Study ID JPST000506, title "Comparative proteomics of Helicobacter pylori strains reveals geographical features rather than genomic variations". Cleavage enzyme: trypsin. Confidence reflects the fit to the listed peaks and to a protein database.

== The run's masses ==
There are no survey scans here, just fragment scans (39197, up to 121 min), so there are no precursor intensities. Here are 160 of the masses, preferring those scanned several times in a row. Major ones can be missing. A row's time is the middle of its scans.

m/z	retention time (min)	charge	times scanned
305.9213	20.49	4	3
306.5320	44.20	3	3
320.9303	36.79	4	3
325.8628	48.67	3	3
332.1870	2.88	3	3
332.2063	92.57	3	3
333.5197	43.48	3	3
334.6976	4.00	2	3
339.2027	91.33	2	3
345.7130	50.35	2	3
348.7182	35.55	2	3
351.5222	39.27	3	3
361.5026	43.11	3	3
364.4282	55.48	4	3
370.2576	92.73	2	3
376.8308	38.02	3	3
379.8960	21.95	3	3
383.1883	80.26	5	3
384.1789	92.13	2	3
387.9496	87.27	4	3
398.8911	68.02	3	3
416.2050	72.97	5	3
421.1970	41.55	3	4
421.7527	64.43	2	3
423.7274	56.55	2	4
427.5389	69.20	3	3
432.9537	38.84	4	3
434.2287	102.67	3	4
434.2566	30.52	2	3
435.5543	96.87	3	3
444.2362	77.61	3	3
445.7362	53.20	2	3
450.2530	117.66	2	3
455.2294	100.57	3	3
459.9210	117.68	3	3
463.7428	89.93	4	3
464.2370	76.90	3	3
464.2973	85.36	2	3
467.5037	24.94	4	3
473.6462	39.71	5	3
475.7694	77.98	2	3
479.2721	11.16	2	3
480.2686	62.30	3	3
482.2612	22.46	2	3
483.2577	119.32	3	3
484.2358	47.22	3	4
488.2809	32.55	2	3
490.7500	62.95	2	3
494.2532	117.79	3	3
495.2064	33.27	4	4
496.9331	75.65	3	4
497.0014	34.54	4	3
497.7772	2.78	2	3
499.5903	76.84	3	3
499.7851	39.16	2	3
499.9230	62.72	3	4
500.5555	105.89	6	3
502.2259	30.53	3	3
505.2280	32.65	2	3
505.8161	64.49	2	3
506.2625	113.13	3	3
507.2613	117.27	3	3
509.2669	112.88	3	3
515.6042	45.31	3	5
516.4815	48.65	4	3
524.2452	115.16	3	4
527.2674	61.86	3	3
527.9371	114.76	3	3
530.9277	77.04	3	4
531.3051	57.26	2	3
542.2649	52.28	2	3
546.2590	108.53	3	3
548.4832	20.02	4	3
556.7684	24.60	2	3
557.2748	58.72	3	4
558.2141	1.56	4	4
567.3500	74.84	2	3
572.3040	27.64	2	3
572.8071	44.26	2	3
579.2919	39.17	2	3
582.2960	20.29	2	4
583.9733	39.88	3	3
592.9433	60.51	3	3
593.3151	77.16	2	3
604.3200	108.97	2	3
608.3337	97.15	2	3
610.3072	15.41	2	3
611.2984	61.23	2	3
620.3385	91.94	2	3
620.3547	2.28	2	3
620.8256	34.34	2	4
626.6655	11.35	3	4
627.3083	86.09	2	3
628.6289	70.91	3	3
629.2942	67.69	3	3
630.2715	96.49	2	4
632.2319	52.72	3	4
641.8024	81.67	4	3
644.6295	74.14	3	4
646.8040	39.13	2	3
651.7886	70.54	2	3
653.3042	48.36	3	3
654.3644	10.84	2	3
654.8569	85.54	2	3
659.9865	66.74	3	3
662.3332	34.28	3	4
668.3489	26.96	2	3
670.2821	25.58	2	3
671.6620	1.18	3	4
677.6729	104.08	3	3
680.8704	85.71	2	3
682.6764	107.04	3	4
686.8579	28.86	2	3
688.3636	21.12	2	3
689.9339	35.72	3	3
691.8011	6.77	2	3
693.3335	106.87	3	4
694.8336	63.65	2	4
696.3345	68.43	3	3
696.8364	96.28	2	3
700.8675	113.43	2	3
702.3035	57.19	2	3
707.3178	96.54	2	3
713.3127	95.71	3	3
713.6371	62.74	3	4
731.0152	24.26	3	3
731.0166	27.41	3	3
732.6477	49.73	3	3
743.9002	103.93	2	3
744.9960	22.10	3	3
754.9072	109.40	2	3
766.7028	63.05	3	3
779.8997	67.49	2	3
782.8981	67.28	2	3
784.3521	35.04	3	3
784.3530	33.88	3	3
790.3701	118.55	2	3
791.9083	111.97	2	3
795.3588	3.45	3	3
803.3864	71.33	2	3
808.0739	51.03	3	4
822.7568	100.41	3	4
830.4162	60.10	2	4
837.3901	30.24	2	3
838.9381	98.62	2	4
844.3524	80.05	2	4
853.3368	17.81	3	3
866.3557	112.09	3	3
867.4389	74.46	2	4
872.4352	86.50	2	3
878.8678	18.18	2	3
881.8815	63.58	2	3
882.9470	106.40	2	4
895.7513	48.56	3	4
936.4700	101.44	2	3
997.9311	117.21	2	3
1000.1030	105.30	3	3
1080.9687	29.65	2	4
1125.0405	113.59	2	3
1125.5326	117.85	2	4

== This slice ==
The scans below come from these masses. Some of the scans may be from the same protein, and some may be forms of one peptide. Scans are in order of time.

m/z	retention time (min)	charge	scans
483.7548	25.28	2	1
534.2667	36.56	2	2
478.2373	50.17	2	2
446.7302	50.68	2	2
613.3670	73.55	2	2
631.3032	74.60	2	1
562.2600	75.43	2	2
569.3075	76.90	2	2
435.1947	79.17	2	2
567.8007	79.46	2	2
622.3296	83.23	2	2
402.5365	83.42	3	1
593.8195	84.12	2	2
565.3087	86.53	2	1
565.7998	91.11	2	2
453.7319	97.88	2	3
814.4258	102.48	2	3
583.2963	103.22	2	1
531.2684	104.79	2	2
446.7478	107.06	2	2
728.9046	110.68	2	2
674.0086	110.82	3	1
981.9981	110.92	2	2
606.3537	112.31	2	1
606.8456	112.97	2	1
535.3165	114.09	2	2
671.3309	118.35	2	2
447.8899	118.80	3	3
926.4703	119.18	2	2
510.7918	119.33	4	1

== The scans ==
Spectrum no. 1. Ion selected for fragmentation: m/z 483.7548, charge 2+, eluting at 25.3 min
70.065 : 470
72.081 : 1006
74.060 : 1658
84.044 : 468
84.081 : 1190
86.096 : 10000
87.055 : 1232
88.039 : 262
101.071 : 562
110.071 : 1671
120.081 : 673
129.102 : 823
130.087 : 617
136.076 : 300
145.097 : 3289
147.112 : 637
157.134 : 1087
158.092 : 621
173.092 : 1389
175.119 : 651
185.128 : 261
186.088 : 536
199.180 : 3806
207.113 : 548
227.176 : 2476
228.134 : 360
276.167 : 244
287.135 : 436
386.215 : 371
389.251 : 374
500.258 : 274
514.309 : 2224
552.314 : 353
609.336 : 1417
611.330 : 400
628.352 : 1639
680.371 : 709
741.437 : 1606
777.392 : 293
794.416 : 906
Top candidate: TANAGYLTR
ID confidence: 99%
Also possible: none
Peak labels:
175.119 → y1
276.167 → y2
389.251 → y3
552.314 → y4
609.336 → y5
680.371 → y6
794.416 → y7
173.092 → b2
287.135 → b3
158.092 → y1-NH3
777.392 → y7-NH3
74.060 → a1
145.097 → a2
186.088 → internal AN
86.096 → Imm-L/I
87.055 → Imm-N
136.076 → Imm-Y

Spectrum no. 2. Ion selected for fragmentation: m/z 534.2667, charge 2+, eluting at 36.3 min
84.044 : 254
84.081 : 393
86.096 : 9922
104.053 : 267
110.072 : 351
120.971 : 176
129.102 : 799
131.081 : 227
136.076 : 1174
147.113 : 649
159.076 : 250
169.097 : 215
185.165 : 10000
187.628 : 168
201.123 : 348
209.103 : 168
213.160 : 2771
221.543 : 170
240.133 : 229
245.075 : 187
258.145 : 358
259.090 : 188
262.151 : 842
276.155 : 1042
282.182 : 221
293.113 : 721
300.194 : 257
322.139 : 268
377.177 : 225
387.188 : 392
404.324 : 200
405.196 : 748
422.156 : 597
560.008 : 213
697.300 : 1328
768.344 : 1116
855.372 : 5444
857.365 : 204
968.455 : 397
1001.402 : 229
Top candidate: VLSAYEEEK
ID confidence: 99%
Also possible: none
Peak labels:
147.113 → y1
276.155 → y2
405.196 → y3
697.300 → y5
768.344 → y6
855.372 → y7
968.455 → y8
213.160 → b2
300.194 → b3
129.102 → y1-H2O
258.145 → y2-H2O
387.188 → y3-H2O
282.182 → b3-H2O
185.165 → a2
131.081 → internal SA-CO
159.076 → internal SA
201.123 → internal LS
259.090 → internal EE
293.113 → internal YE
322.139 → internal SAY
422.156 → internal YEE
84.044 → Imm-E-H2O
84.081 → Imm-K-NH3
86.096 → Imm-L/I
136.076 → Imm-Y

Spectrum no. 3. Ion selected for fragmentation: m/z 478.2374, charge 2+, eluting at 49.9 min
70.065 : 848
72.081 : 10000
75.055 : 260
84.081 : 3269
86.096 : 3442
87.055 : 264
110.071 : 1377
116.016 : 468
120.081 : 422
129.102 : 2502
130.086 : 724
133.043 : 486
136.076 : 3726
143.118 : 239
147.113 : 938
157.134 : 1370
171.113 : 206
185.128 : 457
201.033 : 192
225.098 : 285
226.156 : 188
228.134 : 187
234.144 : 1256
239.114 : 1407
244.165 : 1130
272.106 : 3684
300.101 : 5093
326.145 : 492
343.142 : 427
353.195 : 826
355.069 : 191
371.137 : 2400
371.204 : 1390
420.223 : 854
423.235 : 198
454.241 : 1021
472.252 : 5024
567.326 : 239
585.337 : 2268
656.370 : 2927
Top candidate: C(+39.99)GVAITHSK
ID confidence: 75%
Also possible: something else 25%
Peak labels:
147.113 → y1
234.144 → y2
371.204 → y3
472.252 → y4
585.337 → y5
656.370 → y6
201.033 → b2
300.101 → b3
371.137 → b4
129.102 → y1-H2O
130.086 → y1-NH3
353.195 → y3-H2O
454.241 → y4-H2O
567.326 → y5-H2O
116.016 → a1
272.106 → a3
343.142 → a4
143.118 → internal VA-CO
157.134 → internal AI-CO
171.113 → internal VA
185.128 → internal AI
225.098 → internal HS
228.134 → internal GVA
239.114 → internal TH
326.145 → internal THS
423.235 → internal AITH
72.081 → Imm-V
84.081 → Imm-K-NH3
86.096 → Imm-L/I
110.071 → Imm-H

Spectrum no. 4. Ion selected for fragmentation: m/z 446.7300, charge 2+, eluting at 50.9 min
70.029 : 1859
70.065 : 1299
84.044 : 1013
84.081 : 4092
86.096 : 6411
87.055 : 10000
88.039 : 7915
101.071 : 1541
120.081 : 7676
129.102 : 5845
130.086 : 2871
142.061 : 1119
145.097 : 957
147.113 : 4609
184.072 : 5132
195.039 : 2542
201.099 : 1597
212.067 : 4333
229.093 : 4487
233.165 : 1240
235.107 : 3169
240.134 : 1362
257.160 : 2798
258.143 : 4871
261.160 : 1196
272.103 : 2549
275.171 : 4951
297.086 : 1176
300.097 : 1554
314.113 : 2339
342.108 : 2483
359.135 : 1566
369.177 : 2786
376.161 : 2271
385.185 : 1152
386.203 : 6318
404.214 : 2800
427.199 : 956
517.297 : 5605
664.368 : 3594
Top candidate: NNFLEQK
ID confidence: 99%
Also possible: none
Peak labels:
147.113 → y1
275.171 → y2
404.214 → y3
517.297 → y4
664.368 → y5
229.093 → b2
376.161 → b3
129.102 → y1-H2O
130.086 → y1-NH3
257.160 → y2-H2O
258.143 → y2-NH3
386.203 → y3-H2O
212.067 → b2-NH3
359.135 → b3-NH3
87.055 → a1
201.099 → a2
233.165 → internal FL-CO
261.160 → internal FL
84.044 → Imm-E-H2O
84.081 → Imm-K-NH3
86.096 → Imm-L/I
101.071 → Imm-Q
120.081 → Imm-F

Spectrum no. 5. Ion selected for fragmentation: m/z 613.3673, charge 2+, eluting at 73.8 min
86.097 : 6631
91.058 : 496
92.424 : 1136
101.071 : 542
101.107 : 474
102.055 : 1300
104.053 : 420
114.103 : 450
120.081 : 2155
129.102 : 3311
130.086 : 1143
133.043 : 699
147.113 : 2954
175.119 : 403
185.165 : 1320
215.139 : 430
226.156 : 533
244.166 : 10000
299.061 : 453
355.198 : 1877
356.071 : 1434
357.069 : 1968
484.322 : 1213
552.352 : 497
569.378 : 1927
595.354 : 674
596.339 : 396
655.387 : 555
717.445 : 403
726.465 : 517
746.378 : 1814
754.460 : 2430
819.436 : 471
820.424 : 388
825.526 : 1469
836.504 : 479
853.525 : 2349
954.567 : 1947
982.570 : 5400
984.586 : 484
Top candidate: RNASILVVEPK
ID confidence: 95%
Also possible: none
Peak labels:
147.113 → y1
244.166 → y2
655.387 → b6
754.460 → b7
853.525 → b8
982.570 → b9
129.102 → y1-H2O
130.086 → y1-NH3
226.156 → y2-H2O
355.198 → y3-H2O
836.504 → b8-NH3
726.465 → a7
825.526 → a8
954.567 → a9
86.097 → Imm-L/I
101.107 → Imm-K
102.055 → Imm-E

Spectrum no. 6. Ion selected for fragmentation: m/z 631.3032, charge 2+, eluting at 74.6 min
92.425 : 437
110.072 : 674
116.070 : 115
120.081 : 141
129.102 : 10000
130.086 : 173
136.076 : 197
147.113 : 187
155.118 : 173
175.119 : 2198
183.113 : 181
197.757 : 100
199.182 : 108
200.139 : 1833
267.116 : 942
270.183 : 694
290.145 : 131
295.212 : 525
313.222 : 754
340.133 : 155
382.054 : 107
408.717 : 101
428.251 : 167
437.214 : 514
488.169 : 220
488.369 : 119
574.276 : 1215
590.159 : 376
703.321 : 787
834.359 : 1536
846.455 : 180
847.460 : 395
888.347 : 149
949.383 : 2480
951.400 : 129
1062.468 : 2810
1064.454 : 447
Top candidate: AKLDMEHFDR
ID confidence: 99%
Also possible: none
Peak labels:
175.119 → y1
290.145 → y2
437.214 → y3
574.276 → y4
703.321 → y5
834.359 → y6
949.383 → y7
1062.468 → y8
200.139 → b2
313.222 → b3
428.251 → b4
183.113 → b2-NH3
295.212 → b3-H2O
110.072 → Imm-H
120.081 → Imm-F

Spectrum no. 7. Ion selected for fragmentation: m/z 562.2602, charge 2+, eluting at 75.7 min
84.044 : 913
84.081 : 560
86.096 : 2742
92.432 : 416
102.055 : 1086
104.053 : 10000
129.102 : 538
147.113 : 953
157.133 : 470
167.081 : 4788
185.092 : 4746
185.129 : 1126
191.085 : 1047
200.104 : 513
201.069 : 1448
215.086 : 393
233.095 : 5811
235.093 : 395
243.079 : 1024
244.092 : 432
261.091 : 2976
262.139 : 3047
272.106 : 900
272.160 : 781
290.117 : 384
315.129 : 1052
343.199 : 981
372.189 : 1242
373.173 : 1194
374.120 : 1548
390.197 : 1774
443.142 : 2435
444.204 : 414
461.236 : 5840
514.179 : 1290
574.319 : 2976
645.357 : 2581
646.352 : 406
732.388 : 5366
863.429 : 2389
Top candidate: EMMSAIAQDK
ID confidence: 99%
Also possible: none
Peak labels:
147.113 → y1
262.139 → y2
390.197 → y3
461.236 → y4
574.319 → y5
645.357 → y6
732.388 → y7
863.429 → y8
261.091 → b2
129.102 → y1-H2O
372.189 → y3-H2O
373.173 → y3-NH3
444.204 → y4-NH3
243.079 → b2-H2O
374.120 → b3-H2O
102.055 → a1
233.095 → a2
157.133 → internal AI-CO
185.129 → internal AI
200.104 → internal AQ
244.092 → internal QD
272.106 → internal MSA-H2O
272.160 → internal SAI
290.117 → internal MSA
315.129 → internal AQD
343.199 → internal SAIA
84.044 → Imm-E-H2O
84.081 → Imm-K-NH3
86.096 → Imm-L/I
104.053 → Imm-M

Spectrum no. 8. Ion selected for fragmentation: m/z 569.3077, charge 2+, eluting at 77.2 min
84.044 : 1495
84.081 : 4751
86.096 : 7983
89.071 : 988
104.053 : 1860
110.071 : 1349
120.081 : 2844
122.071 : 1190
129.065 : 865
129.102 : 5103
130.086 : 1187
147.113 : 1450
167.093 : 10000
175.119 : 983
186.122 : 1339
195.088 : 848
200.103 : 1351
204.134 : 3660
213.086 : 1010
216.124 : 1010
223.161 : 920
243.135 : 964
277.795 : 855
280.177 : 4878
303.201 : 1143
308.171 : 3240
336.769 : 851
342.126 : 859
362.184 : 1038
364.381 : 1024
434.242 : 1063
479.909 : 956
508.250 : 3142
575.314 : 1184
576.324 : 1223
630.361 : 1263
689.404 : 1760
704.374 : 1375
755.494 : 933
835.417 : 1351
Top candidate: (+57.02)-HLAEPVMVGK
ID confidence: 50%
Also possible: H(+57.02)LAEPVMVGK 40%
Positional isomers that this scan does not fully resolve.
Peak labels (best match):
147.113 → y1
204.134 → y2
303.201 → y3
434.242 → y4
630.361 → y6
195.088 → b1
308.171 → b2
508.250 → b4
704.374 → b6
835.417 → b7
129.102 → y1-H2O
130.086 → y1-NH3
186.122 → y2-H2O
167.093 → a1
280.177 → a2
84.044 → Imm-E-H2O
84.081 → Imm-K-NH3
86.096 → Imm-L/I
104.053 → Imm-M
110.071 → Imm-H

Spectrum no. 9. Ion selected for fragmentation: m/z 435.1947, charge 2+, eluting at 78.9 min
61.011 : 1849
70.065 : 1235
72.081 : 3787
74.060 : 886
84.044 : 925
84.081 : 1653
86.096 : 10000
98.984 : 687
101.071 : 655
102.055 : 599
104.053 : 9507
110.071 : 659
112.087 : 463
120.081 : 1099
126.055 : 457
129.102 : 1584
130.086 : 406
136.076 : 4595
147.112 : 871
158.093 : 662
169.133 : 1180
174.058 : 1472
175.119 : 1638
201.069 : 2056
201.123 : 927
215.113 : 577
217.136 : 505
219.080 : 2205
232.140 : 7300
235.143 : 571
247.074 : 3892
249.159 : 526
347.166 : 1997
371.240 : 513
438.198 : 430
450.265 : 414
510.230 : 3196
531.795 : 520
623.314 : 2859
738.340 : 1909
Top candidate: MDLYDGR
ID confidence: 99%
Also possible: none
Peak labels:
175.119 → y1
232.140 → y2
347.166 → y3
510.230 → y4
623.314 → y5
738.340 → y6
247.074 → b2
158.093 → y1-NH3
215.113 → y2-NH3
219.080 → a2
86.096 → Imm-L/I
104.053 → Imm-M
112.087 → Imm-R-NH3
136.076 → Imm-Y

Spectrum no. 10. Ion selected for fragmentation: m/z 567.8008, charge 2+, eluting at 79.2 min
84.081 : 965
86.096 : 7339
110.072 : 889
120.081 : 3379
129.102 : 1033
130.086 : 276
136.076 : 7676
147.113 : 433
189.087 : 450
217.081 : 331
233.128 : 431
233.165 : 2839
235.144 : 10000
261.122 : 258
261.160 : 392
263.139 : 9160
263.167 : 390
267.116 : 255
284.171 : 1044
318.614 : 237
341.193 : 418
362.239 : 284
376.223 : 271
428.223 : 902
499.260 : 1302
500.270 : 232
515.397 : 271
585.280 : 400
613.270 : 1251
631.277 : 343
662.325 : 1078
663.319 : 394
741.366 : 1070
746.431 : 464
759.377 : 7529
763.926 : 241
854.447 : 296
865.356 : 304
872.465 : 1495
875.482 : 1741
Top candidate: VYLPYASGHK
ID confidence: 99%
Also possible: none
Peak labels:
147.113 → y1
284.171 → y2
341.193 → y3
428.223 → y4
499.260 → y5
662.325 → y6
759.377 → y7
872.465 → y8
263.139 → b2
376.223 → b3
129.102 → y1-H2O
130.086 → y1-NH3
741.366 → y7-H2O
854.447 → y8-H2O
235.144 → a2
233.128 → internal PY-CO
261.122 → internal PY
613.270 → internal PYASGH
84.081 → Imm-K-NH3
86.096 → Imm-L/I
110.072 → Imm-H
136.076 → Imm-Y

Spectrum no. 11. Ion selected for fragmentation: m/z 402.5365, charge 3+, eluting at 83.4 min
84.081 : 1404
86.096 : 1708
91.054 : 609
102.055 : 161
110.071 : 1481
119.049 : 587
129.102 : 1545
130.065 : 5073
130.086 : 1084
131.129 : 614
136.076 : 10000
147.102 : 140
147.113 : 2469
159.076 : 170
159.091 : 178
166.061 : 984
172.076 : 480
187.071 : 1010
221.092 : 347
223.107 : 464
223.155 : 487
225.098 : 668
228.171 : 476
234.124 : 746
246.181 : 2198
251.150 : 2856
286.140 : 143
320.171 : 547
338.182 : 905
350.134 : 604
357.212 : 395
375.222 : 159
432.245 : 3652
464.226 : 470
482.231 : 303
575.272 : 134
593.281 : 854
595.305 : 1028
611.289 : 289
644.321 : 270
Top candidate: IHSWSYGEVK
ID confidence: 99%
Also possible: none
Peak labels:
147.113 → y1
246.181 → y2
375.222 → y3
432.245 → y4
595.305 → y5
251.150 → b2
338.182 → b3
611.289 → b5
129.102 → y1-H2O
130.086 → y1-NH3
228.171 → y2-H2O
357.212 → y3-H2O
320.171 → b3-H2O
593.281 → b5-H2O
223.155 → a2
159.076 → internal GE-CO
187.071 → internal GE
221.092 → internal YG
225.098 → internal HS
286.140 → internal GEV
350.134 → internal YGE
84.081 → Imm-K-NH3
86.096 → Imm-L/I
102.055 → Imm-E
110.071 → Imm-H
136.076 → Imm-Y
159.091 → Imm-W

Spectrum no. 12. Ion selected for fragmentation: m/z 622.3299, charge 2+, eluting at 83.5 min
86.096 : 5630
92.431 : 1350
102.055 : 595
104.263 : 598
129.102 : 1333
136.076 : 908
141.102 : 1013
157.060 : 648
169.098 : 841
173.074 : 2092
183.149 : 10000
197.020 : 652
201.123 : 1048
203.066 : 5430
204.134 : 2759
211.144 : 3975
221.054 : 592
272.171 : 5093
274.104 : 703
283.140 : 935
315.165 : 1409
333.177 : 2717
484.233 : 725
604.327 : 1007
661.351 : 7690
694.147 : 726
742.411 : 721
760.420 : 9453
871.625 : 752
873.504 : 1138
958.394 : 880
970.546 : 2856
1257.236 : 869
Top candidate: SDAPIVGTGIE(+57.02)K
ID confidence: 50%
Also possible: SDAPIVGTGIEK(+57.02) 20%; something else 30%
Positional isomers that this scan does not fully resolve.
Peak labels (best match):
333.177 → y2
604.327 → y5
661.351 → y6
760.420 → y7
873.504 → y8
203.066 → b2
274.104 → b3
129.102 → y1-H2O
315.165 → y2-H2O
742.411 → y7-H2O
141.102 → internal AP-CO
169.098 → internal AP
183.149 → internal PI-CO
211.144 → internal PI
86.096 → Imm-L/I

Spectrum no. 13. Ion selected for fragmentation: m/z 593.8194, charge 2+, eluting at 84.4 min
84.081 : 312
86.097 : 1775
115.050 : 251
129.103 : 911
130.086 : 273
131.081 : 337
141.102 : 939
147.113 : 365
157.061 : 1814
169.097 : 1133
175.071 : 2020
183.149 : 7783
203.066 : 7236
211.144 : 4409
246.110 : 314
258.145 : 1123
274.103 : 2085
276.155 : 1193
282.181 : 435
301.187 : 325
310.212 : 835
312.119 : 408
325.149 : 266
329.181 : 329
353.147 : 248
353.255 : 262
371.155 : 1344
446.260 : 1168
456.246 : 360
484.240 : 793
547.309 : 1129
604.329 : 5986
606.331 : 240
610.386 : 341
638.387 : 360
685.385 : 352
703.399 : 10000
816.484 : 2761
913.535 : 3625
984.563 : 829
Top candidate: SDAPIVGTGIEK
ID confidence: 99%
Also possible: none
Peak labels:
147.113 → y1
276.155 → y2
446.260 → y4
547.309 → y5
604.329 → y6
703.399 → y7
816.484 → y8
913.535 → y9
984.563 → y10
203.066 → b2
274.103 → b3
371.155 → b4
484.240 → b5
129.103 → y1-H2O
130.086 → y1-NH3
258.145 → y2-H2O
685.385 → y7-H2O
353.147 → b4-H2O
175.071 → a2
246.110 → a3
456.246 → a5
141.102 → internal AP-CO
169.097 → internal AP
183.149 → internal PI-CO
211.144 → internal PI
282.181 → internal API
310.212 → internal PIV
329.181 → internal GTGI
84.081 → Imm-K-NH3
86.097 → Imm-L/I

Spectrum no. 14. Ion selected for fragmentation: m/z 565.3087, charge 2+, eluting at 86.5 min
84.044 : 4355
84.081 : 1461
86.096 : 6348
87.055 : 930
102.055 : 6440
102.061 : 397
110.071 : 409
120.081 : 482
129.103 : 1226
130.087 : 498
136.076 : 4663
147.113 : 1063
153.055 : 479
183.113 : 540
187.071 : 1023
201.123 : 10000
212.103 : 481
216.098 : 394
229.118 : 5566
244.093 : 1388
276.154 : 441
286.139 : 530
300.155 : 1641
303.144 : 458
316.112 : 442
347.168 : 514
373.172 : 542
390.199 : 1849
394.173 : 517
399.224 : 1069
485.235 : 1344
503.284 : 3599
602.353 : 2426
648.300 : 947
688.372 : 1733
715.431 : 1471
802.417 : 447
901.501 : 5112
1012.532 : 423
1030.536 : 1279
Top candidate: VEGEIVLNEK
ID confidence: 99%
Also possible: none
Peak labels:
147.113 → y1
276.154 → y2
390.199 → y3
503.284 → y4
602.353 → y5
715.431 → y6
901.501 → y8
1030.536 → y9
229.118 → b2
286.139 → b3
129.103 → y1-H2O
130.087 → y1-NH3
373.172 → y3-NH3
1012.532 → y9-H2O
201.123 → a2
187.071 → internal EG
216.098 → internal NE-CO
244.093 → internal NE
300.155 → internal GEI
316.112 → internal EGE
399.224 → internal GEIV
84.044 → Imm-E-H2O
84.081 → Imm-K-NH3
86.096 → Imm-L/I
87.055 → Imm-N
102.055 → Imm-E

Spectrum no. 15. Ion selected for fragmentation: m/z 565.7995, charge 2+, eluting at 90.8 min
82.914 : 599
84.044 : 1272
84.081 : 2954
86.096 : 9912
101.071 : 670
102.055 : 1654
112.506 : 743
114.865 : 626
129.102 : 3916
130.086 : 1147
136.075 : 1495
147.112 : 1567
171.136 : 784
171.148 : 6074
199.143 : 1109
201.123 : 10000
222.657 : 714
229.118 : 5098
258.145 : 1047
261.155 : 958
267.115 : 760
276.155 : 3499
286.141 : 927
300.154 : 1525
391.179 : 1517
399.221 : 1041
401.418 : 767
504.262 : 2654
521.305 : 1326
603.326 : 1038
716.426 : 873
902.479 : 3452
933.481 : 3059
Against scan 14, this peptide measures about 0.98 Da heavier. Recurring here: that scan's b2, b3, y1 and y2. Shifted by that mass: that scan's y3 to 391.179, y4 to 504.262, y5 to 603.326, y6 to 716.426, y8 to 902.479.
Top candidate: VEGEIVLN(+0.98)EK
ID confidence: 99%
Also possible: none
Peak labels:
147.112 → y1
276.155 → y2
391.179 → y3
504.262 → y4
603.326 → y5
716.426 → y6
902.479 → y8
229.118 → b2
286.141 → b3
129.102 → y1-H2O
130.086 → y1-NH3
201.123 → a2
258.145 → a3
300.154 → internal GEI
399.221 → internal GEIV
84.044 → Imm-E-H2O
84.081 → Imm-K-NH3
86.096 → Imm-L/I
102.055 → Imm-E

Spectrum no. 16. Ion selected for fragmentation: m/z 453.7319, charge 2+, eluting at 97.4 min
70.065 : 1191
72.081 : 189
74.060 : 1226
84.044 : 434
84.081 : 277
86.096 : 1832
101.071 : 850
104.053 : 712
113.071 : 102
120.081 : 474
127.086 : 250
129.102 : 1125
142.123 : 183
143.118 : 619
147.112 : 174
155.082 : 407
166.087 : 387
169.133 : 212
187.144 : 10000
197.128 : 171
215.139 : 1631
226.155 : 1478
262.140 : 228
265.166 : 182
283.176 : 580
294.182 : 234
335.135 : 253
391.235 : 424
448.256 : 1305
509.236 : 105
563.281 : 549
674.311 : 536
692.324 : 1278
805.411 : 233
Top candidate: TLEDGPKF
ID confidence: 99%
Also possible: none
Peak labels:
166.087 → y1
294.182 → y2
391.235 → y3
448.256 → y4
563.281 → y5
692.324 → y6
805.411 → y7
215.139 → b2
674.311 → y6-H2O
197.128 → b2-H2O
74.060 → a1
187.144 → a2
127.086 → internal GP-CO
155.082 → internal GP
226.155 → internal PK
283.176 → internal GPK
70.065 → Imm-P
84.044 → Imm-E-H2O
84.081 → Imm-K-NH3
86.096 → Imm-L/I
120.081 → Imm-F

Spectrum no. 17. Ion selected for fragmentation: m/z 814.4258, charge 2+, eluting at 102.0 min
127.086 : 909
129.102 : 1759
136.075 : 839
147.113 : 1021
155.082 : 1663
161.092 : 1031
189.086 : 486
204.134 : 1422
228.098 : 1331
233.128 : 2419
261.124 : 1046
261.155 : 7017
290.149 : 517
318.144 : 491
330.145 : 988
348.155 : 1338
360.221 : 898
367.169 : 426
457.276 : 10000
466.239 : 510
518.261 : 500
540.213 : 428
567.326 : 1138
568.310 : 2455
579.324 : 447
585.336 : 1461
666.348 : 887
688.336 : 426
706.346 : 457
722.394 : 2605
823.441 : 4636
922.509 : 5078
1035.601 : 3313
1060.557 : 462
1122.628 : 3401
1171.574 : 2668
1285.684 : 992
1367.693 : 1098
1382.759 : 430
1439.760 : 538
Top candidate: STGPYSLVTHQPVGGK
ID confidence: 99%
Also possible: none
Peak labels:
147.113 → y1
204.134 → y2
261.155 → y3
360.221 → y4
457.276 → y5
585.336 → y6
722.394 → y7
823.441 → y8
922.509 → y9
1035.601 → y10
1122.628 → y11
1285.684 → y12
1382.759 → y13
1439.760 → y14
189.086 → b2
706.346 → b7
1171.574 → b11
1367.693 → b13
129.102 → y1-H2O
568.310 → y6-NH3
228.098 → b3-H2O
688.336 → b7-H2O
161.092 → a2
127.086 → internal GP-CO
155.082 → internal GP
233.128 → internal PY-CO
261.124 → internal PY
318.144 → internal GPY
330.145 → internal PYS-H2O
348.155 → internal PYS
466.239 → internal VTHQ
136.075 → Imm-Y

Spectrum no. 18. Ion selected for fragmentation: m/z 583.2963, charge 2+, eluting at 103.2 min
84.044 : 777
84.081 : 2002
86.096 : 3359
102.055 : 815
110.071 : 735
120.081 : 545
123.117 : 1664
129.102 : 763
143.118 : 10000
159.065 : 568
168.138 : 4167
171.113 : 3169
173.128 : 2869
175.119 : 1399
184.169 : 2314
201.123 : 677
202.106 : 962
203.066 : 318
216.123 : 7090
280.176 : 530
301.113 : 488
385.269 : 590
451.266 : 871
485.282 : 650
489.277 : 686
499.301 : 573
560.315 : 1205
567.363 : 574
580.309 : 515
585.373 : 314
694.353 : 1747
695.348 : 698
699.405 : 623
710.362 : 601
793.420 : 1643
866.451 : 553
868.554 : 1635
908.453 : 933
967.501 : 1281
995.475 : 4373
Top candidate: AVSDVNELYR
ID confidence: 99%
Also possible: none
Peak labels:
175.119 → y1
451.266 → y3
580.309 → y4
694.353 → y5
793.420 → y6
908.453 → y7
995.475 → y8
171.113 → b2
143.118 → a2
203.066 → internal SD
84.044 → Imm-E-H2O
86.096 → Imm-L/I
102.055 → Imm-E

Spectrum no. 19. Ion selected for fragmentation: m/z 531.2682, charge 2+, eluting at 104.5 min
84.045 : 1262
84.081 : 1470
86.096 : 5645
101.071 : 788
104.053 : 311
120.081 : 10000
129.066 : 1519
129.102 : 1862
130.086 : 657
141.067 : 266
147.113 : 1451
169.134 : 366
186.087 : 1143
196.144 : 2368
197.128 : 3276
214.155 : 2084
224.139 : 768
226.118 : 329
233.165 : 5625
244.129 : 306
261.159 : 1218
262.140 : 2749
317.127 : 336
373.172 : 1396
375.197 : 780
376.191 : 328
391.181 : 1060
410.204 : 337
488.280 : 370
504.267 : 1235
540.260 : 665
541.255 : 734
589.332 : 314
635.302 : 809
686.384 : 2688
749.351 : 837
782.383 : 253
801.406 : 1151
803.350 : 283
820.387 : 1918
Top candidate: QIANMLEDK
ID confidence: 99%
Also possible: none
Peak labels:
147.113 → y1
262.140 → y2
391.181 → y3
504.267 → y4
635.302 → y5
749.351 → y6
820.387 → y7
129.102 → y1-H2O
130.086 → y1-NH3
244.129 → y2-H2O
373.172 → y3-H2O
224.139 → b2-H2O
410.204 → b4-NH3
540.260 → b5-H2O
782.383 → b7-H2O
101.071 → a1
214.155 → a2
317.127 → internal ANM
84.045 → Imm-E-H2O
84.081 → Imm-K-NH3
86.096 → Imm-L/I
104.053 → Imm-M

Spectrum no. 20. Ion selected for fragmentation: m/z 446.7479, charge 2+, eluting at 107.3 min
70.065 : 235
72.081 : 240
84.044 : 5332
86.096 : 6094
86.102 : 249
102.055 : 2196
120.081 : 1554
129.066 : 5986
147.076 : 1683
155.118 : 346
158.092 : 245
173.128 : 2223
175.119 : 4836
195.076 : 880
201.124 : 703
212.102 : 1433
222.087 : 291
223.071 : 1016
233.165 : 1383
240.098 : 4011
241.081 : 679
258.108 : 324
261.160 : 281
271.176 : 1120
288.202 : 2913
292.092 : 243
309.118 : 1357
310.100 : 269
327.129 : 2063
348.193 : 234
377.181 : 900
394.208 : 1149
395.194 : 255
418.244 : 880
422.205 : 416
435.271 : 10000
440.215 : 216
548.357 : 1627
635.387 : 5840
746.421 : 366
Top candidate: EQSIFIR
ID confidence: 99%
Also possible: none
Peak labels:
175.119 → y1
288.202 → y2
435.271 → y3
548.357 → y4
635.387 → y5
258.108 → b2
158.092 → y1-NH3
271.176 → y2-NH3
418.244 → y3-NH3
746.421 → y6-NH3
240.098 → b2-H2O
241.081 → b2-NH3
327.129 → b3-H2O
440.215 → b4-H2O
102.055 → a1
173.128 → internal SI-CO
201.124 → internal SI
233.165 → internal IF-CO
261.160 → internal IF
348.193 → internal SIF
84.044 → Imm-E-H2O
86.096 → Imm-L/I
120.081 → Imm-F

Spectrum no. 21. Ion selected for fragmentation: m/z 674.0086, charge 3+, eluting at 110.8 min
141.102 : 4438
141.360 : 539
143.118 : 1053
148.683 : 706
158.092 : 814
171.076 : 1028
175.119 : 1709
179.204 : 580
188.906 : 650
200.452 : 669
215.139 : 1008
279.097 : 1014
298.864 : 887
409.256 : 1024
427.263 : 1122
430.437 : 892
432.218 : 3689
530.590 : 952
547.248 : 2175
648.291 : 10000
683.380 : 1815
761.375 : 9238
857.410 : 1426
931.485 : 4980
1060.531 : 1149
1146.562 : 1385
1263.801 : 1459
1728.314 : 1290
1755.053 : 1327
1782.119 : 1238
Top candidate: (+57.02)-KIQQQYDQGLLTDQER
ID confidence: 65%
Also possible: K(+57.02)IQQQYDQGLLTDQER 5%; something else 30%
Positional isomers that this scan does not fully resolve.
Peak labels (best match):
175.119 → y1
432.218 → y3
547.248 → y4
648.291 → y5
761.375 → y6
931.485 → y8
427.263 → b3
683.380 → b5
1146.562 → b9
158.092 → y1-NH3
141.102 → b2-H2O++
409.256 → b3-H2O
215.139 → internal LT
279.097 → internal YD

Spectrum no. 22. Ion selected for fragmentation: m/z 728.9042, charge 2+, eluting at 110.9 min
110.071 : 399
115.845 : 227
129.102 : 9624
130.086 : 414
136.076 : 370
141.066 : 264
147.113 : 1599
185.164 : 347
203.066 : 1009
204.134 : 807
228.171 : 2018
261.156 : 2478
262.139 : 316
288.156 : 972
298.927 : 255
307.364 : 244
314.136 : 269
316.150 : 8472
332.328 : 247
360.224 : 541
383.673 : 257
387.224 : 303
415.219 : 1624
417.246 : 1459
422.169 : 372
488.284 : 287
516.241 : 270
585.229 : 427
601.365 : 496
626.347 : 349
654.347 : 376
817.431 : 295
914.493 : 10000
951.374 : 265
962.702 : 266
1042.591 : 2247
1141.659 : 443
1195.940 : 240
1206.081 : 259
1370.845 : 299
Top candidate: SDIVKPSELAGVGGK
ID confidence: 99%
Also possible: none
Peak labels:
147.113 → y1
204.134 → y2
261.156 → y3
360.224 → y4
417.246 → y5
488.284 → y6
601.365 → y7
914.493 → y10
1042.591 → y11
1141.659 → y12
203.066 → b2
316.150 → b3
415.219 → b4
129.102 → y1-H2O
130.086 → y1-NH3
288.156 → a3
387.224 → a4
228.171 → internal VK
314.136 → internal PSE

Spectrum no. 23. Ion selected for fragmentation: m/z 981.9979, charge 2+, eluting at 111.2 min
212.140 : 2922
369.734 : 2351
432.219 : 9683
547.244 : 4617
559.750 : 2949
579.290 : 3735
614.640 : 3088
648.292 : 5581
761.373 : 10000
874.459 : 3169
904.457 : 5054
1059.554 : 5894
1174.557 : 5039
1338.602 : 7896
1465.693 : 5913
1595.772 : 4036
Top candidate: KIQQQYDQGLLTDQER
ID confidence: 99%
Also possible: none
Peak labels:
432.219 → y3
547.244 → y4
648.292 → y5
761.373 → y6
874.459 → y7
1059.554 → y9
1174.557 → y10
1465.693 → y12
904.457 → b7

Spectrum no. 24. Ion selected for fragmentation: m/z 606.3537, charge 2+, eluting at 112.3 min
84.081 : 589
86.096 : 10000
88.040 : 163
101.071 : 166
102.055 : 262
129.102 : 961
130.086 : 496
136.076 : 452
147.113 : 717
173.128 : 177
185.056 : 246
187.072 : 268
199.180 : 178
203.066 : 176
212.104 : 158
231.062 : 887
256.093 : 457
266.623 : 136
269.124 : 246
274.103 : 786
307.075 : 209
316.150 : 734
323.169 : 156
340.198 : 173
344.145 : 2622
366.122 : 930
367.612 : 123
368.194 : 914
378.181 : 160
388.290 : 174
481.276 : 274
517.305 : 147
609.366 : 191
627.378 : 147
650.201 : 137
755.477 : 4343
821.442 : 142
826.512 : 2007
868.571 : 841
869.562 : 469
Top candidate: DDILPNGVIKK
ID confidence: 98%
Also possible: none
Peak labels:
147.113 → y1
388.290 → y3
755.477 → y7
868.571 → y8
231.062 → b2
344.145 → b3
129.102 → y1-H2O
130.086 → y1-NH3
88.040 → a1
203.066 → a2
316.150 → a3
212.104 → internal PN
269.124 → internal PNG
368.194 → internal PNGV
481.276 → internal PNGVI
84.081 → Imm-K-NH3
86.096 → Imm-L/I

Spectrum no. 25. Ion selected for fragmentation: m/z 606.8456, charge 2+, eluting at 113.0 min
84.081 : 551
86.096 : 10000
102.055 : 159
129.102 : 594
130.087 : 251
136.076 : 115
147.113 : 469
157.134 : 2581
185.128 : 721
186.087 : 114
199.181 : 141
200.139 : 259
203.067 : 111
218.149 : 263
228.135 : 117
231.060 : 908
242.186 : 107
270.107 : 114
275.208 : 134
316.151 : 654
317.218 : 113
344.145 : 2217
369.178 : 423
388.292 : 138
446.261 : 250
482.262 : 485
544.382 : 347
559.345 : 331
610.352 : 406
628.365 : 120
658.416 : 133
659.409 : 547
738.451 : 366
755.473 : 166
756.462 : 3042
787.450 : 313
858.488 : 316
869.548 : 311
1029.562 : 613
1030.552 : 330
Relative to scan 24, this peptide measures about 0.98 Da heavier. Shared peaks include scan 24's b2, b3, y1 and y3. Moved by the same mass: that scan's y7 to 756.462, y8 to 869.548.
Top candidate: DDILPN(+0.98)GVIKK
ID confidence: 99%
Also possible: none
Peak labels:
147.113 → y1
275.208 → y2
388.292 → y3
544.382 → y5
659.409 → y6
756.462 → y7
869.548 → y8
231.060 → b2
344.145 → b3
129.102 → y1-H2O
130.087 → y1-NH3
203.067 → a2
316.151 → a3
242.186 → internal IK
270.107 → internal PN(+0.98)G
369.178 → internal PN(+0.98)GV
482.262 → internal PN(+0.98)GVI
610.352 → internal PN(+0.98)GVIK
84.081 → Imm-K-NH3
86.096 → Imm-L/I

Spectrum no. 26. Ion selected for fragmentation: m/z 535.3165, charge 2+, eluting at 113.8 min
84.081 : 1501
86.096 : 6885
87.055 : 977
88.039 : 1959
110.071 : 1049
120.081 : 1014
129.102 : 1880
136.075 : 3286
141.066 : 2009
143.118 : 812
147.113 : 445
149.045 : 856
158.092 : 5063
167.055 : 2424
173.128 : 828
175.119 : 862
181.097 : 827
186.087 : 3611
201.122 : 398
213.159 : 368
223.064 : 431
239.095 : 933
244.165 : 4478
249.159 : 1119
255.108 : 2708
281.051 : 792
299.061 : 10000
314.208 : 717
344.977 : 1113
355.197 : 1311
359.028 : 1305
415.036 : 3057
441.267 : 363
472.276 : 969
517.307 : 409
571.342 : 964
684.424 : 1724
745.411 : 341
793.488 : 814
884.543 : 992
Top candidate: NASILVVEPK
ID confidence: 99%
Also possible: none
Peak labels:
147.113 → y1
244.165 → y2
472.276 → y4
571.342 → y5
684.424 → y6
884.543 → y8
186.087 → b2
129.102 → y1-H2O
355.197 → y3-H2O
255.108 → b3-H2O
87.055 → a1
158.092 → a2
173.128 → internal SI-CO
201.122 → internal SI
213.159 → internal LV
314.208 → internal SIL
441.267 → internal LVVE
84.081 → Imm-K-NH3
86.096 → Imm-L/I

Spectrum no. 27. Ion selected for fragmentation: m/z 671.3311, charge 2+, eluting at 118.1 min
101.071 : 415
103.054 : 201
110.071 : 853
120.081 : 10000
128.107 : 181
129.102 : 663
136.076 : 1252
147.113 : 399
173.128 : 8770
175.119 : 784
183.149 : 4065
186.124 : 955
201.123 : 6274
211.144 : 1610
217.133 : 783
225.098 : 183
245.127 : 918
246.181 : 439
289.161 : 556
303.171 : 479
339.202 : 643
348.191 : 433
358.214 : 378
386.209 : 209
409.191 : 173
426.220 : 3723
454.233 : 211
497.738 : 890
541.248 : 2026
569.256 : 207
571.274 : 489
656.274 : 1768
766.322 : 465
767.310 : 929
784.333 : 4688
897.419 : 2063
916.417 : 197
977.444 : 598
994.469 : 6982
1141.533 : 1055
Top candidate: SIFPIQDDHNR
ID confidence: 99%
Also possible: none
Peak labels:
175.119 → y1
289.161 → y2
426.220 → y3
541.248 → y4
656.274 → y5
784.333 → y6
897.419 → y7
994.469 → y8
497.738 → y8++
1141.533 → y9
571.274 → y9++
201.123 → b2
348.191 → b3
409.191 → y3-NH3
766.322 → y6-H2O
767.310 → y6-NH3
977.444 → y8-NH3
173.128 → a2
183.149 → internal PI-CO
211.144 → internal PI
217.133 → internal FP-CO
245.127 → internal FP
339.202 → internal PIQ
358.214 → internal IFP
569.256 → internal PIQDD
101.071 → Imm-Q
110.071 → Imm-H
120.081 → Imm-F

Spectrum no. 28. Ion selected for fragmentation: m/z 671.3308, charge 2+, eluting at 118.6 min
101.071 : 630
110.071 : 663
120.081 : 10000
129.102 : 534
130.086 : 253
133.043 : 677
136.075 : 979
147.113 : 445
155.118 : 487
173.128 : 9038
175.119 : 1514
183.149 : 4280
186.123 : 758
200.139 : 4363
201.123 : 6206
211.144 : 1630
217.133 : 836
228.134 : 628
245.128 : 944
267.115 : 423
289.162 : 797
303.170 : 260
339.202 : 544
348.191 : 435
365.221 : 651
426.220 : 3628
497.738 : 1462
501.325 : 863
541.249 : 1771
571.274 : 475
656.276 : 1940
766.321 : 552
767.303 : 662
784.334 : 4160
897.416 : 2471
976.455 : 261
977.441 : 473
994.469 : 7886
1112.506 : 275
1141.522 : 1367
The same precursor as scan 27. The peaks in common include that scan's y3, y4, y5, y6, y7, y8, y8++ and y9++.
Top candidate: SIFPIQDDHNR
ID confidence: 99%
Also possible: none
Peak labels:
175.119 → y1
289.162 → y2
426.220 → y3
541.249 → y4
656.276 → y5
784.334 → y6
897.416 → y7
994.469 → y8
497.738 → y8++
571.274 → y9++
201.123 → b2
348.191 → b3
766.321 → y6-H2O
767.303 → y6-NH3
976.455 → y8-H2O
977.441 → y8-NH3
173.128 → a2
183.149 → internal PI-CO
211.144 → internal PI
217.133 → internal FP-CO
245.128 → internal FP
339.202 → internal PIQ
101.071 → Imm-Q
110.071 → Imm-H
120.081 → Imm-F

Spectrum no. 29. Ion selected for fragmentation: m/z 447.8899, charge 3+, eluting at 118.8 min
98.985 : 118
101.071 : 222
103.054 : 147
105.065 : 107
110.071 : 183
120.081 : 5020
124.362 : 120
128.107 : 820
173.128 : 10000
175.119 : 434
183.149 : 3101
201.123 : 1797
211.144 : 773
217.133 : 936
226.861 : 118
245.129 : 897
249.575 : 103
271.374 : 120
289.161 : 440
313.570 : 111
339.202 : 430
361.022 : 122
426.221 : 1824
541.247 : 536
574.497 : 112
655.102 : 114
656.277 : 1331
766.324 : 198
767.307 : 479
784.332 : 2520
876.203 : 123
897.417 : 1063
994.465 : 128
Same neutral mass as scan 27, in a different charge state. Recurring here: scan 27's y1, y2, y3, y4, y5, y6, y7 and y8.
Top candidate: SIFPIQDDHNR
ID confidence: 99%
Also possible: none
Peak labels:
175.119 → y1
289.161 → y2
426.221 → y3
541.247 → y4
656.277 → y5
784.332 → y6
897.417 → y7
994.465 → y8
201.123 → b2
766.324 → y6-H2O
767.307 → y6-NH3
173.128 → a2
183.149 → internal PI-CO
211.144 → internal PI
217.133 → internal FP-CO
245.129 → internal FP
339.202 → internal PIQ
101.071 → Imm-Q
110.071 → Imm-H
120.081 → Imm-F

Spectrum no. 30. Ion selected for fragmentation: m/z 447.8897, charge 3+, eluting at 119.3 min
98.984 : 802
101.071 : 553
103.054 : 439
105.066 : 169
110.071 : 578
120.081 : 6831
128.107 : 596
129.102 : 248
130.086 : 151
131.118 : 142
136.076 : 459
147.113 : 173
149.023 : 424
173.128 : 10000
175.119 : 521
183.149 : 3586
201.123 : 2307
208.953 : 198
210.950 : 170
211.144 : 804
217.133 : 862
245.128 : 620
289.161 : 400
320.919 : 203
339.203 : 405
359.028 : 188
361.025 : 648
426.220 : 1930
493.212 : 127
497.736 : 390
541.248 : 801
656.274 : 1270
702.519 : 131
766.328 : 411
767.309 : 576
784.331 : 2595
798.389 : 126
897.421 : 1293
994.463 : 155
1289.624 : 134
Same neutral mass as scan 28, at another charge. Recurring here: that scan's y2, y3, y4, y5, y6, y7, y8 and y8++.
Top candidate: SIFPIQDDHNR
ID confidence: 99%
Also possible: none
Peak labels:
175.119 → y1
289.161 → y2
426.220 → y3
541.248 → y4
656.274 → y5
784.331 → y6
897.421 → y7
994.463 → y8
497.736 → y8++
201.123 → b2
766.328 → y6-H2O
767.309 → y6-NH3
173.128 → a2
183.149 → internal PI-CO
211.144 → internal PI
217.133 → internal FP-CO
245.128 → internal FP
339.203 → internal PIQ
101.071 → Imm-Q
110.071 → Imm-H
120.081 → Imm-F

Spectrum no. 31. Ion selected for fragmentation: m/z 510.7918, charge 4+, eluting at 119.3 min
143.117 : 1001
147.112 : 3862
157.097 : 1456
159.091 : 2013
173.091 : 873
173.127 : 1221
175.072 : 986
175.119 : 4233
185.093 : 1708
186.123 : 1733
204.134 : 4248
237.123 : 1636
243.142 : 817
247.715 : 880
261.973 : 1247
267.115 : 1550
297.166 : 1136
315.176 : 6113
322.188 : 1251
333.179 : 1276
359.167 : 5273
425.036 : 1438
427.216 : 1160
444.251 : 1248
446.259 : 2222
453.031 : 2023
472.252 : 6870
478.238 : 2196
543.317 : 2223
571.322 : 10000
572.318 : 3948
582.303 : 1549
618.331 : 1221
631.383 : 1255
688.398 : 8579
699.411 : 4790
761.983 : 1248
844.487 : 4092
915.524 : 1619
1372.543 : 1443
Relative to scan 22, this peptide measures about 583.34 Da heavier. Shared peaks include scan 22's y1 and y2. Shifted by that mass: that scan's y3 to 844.487 (y9 here).
Top candidate: RSDIVKPSELAGVGGKIEGK
ID confidence: 99%
Also possible: none
Peak labels:
147.112 → y1
204.134 → y2
333.179 → y3
446.259 → y4
631.383 → y6
688.398 → y7
844.487 → y9
915.524 → y10
359.167 → b3
472.252 → b4
571.322 → b5
699.411 → b6
186.123 → y2-H2O
618.331 → b12-H2O++
157.097 → internal GV
185.093 → internal PS
427.216 → internal PSEL

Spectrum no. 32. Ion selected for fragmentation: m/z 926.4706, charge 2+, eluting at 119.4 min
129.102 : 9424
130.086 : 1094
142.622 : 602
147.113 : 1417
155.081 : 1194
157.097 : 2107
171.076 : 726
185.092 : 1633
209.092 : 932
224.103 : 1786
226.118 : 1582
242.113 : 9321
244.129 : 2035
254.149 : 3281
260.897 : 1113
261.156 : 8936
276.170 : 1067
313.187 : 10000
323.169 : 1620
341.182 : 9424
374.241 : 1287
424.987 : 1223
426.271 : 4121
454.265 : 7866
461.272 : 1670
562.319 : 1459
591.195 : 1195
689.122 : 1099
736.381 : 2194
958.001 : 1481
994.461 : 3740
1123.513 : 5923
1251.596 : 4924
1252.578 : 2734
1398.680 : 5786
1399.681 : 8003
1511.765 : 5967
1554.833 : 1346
Top candidate: SPGVIFKEEESSTSLNK
ID confidence: 99%
Also possible: none
Peak labels:
147.113 → y1
261.156 → y2
374.241 → y3
461.272 → y4
562.319 → y5
736.381 → y7
994.461 → y9
1123.513 → y10
1251.596 → y11
1398.680 → y12
1511.765 → y13
185.092 → b2
242.113 → b3
341.182 → b4
454.265 → b5
129.102 → y1-H2O
130.086 → y1-NH3
244.129 → y2-NH3
224.103 → b3-H2O
323.169 → b4-H2O
157.097 → a2
313.187 → a4
426.271 → a5
155.081 → internal PG
254.149 → internal PGV
276.170 → internal FK
1399.681 → y12 isotope

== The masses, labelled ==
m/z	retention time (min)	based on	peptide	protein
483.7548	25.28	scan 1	TANAGYLTR	rpoBC
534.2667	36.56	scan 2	VLSAYEEEK	rpoBC
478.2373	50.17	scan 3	C(+39.99)GVAITHSK (uncertain)	rpoBC, if the peptide is right
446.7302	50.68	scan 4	NNFLEQK	rpoBC
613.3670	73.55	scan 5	RNASILVVEPK	rpoBC
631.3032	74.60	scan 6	AKLDMEHFDR	rpoBC
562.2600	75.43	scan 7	EMMSAIAQDK	a variant or close relative of rpoBC
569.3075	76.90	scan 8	(+57.02)-HLAEPVMVGK (site uncertain)	rpoBC
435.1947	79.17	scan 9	MDLYDGR	rpoBC
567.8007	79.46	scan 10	VYLPYASGHK	rpoBC
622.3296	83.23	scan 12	SDAPIVGTGIE(+57.02)K (uncertain)	rpoBC, if the peptide is right
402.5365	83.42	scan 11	IHSWSYGEVK	rpoBC
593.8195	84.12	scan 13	SDAPIVGTGIEK	rpoBC
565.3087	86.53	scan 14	VEGEIVLNEK	rpoBC
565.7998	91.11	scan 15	VEGEIVLN(+0.98)EK	rpoBC
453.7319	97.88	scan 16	TLEDGPKF	a variant or close relative of rpoBC
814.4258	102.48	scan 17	STGPYSLVTHQPVGGK	rpoBC
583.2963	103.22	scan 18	AVSDVNELYR	rpoBC
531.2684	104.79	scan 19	QIANMLEDK	a variant or close relative of rpoBC
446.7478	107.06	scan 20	EQSIFIR	rpoBC
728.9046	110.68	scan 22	SDIVKPSELAGVGGK	rpoBC
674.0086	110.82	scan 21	(+57.02)-KIQQQYDQGLLTDQER (uncertain)	rpoBC, if the peptide is right
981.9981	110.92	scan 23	KIQQQYDQGLLTDQER	rpoBC
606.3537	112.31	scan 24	DDILPNGVIKK	rpoBC
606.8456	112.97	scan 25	DDILPN(+0.98)GVIKK	rpoBC
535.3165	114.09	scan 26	NASILVVEPK	rpoBC
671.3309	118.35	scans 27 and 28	SIFPIQDDHNR	a variant or close relative of rpoBC
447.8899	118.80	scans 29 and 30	SIFPIQDDHNR	a variant or close relative of rpoBC
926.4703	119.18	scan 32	SPGVIFKEEESSTSLNK	rpoBC
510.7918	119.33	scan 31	RSDIVKPSELAGVGGKIEGK	rpoBC

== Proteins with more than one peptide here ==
- Scans 1, 2, 4, 5, 6, 7, 8, 9, 10, 11, 13, 14, 15, 16, 17, 18, 19, 20, 22, 23, 24, 25, 26, 27, 28, 29, 30, 31 and 32: 24 peptides of Bifunctional DNA-directed RNA polymerase subunit beta-beta' (rpoBC, O25806) or of its close relatives. Scans 3, 12 and 21 may belong here too.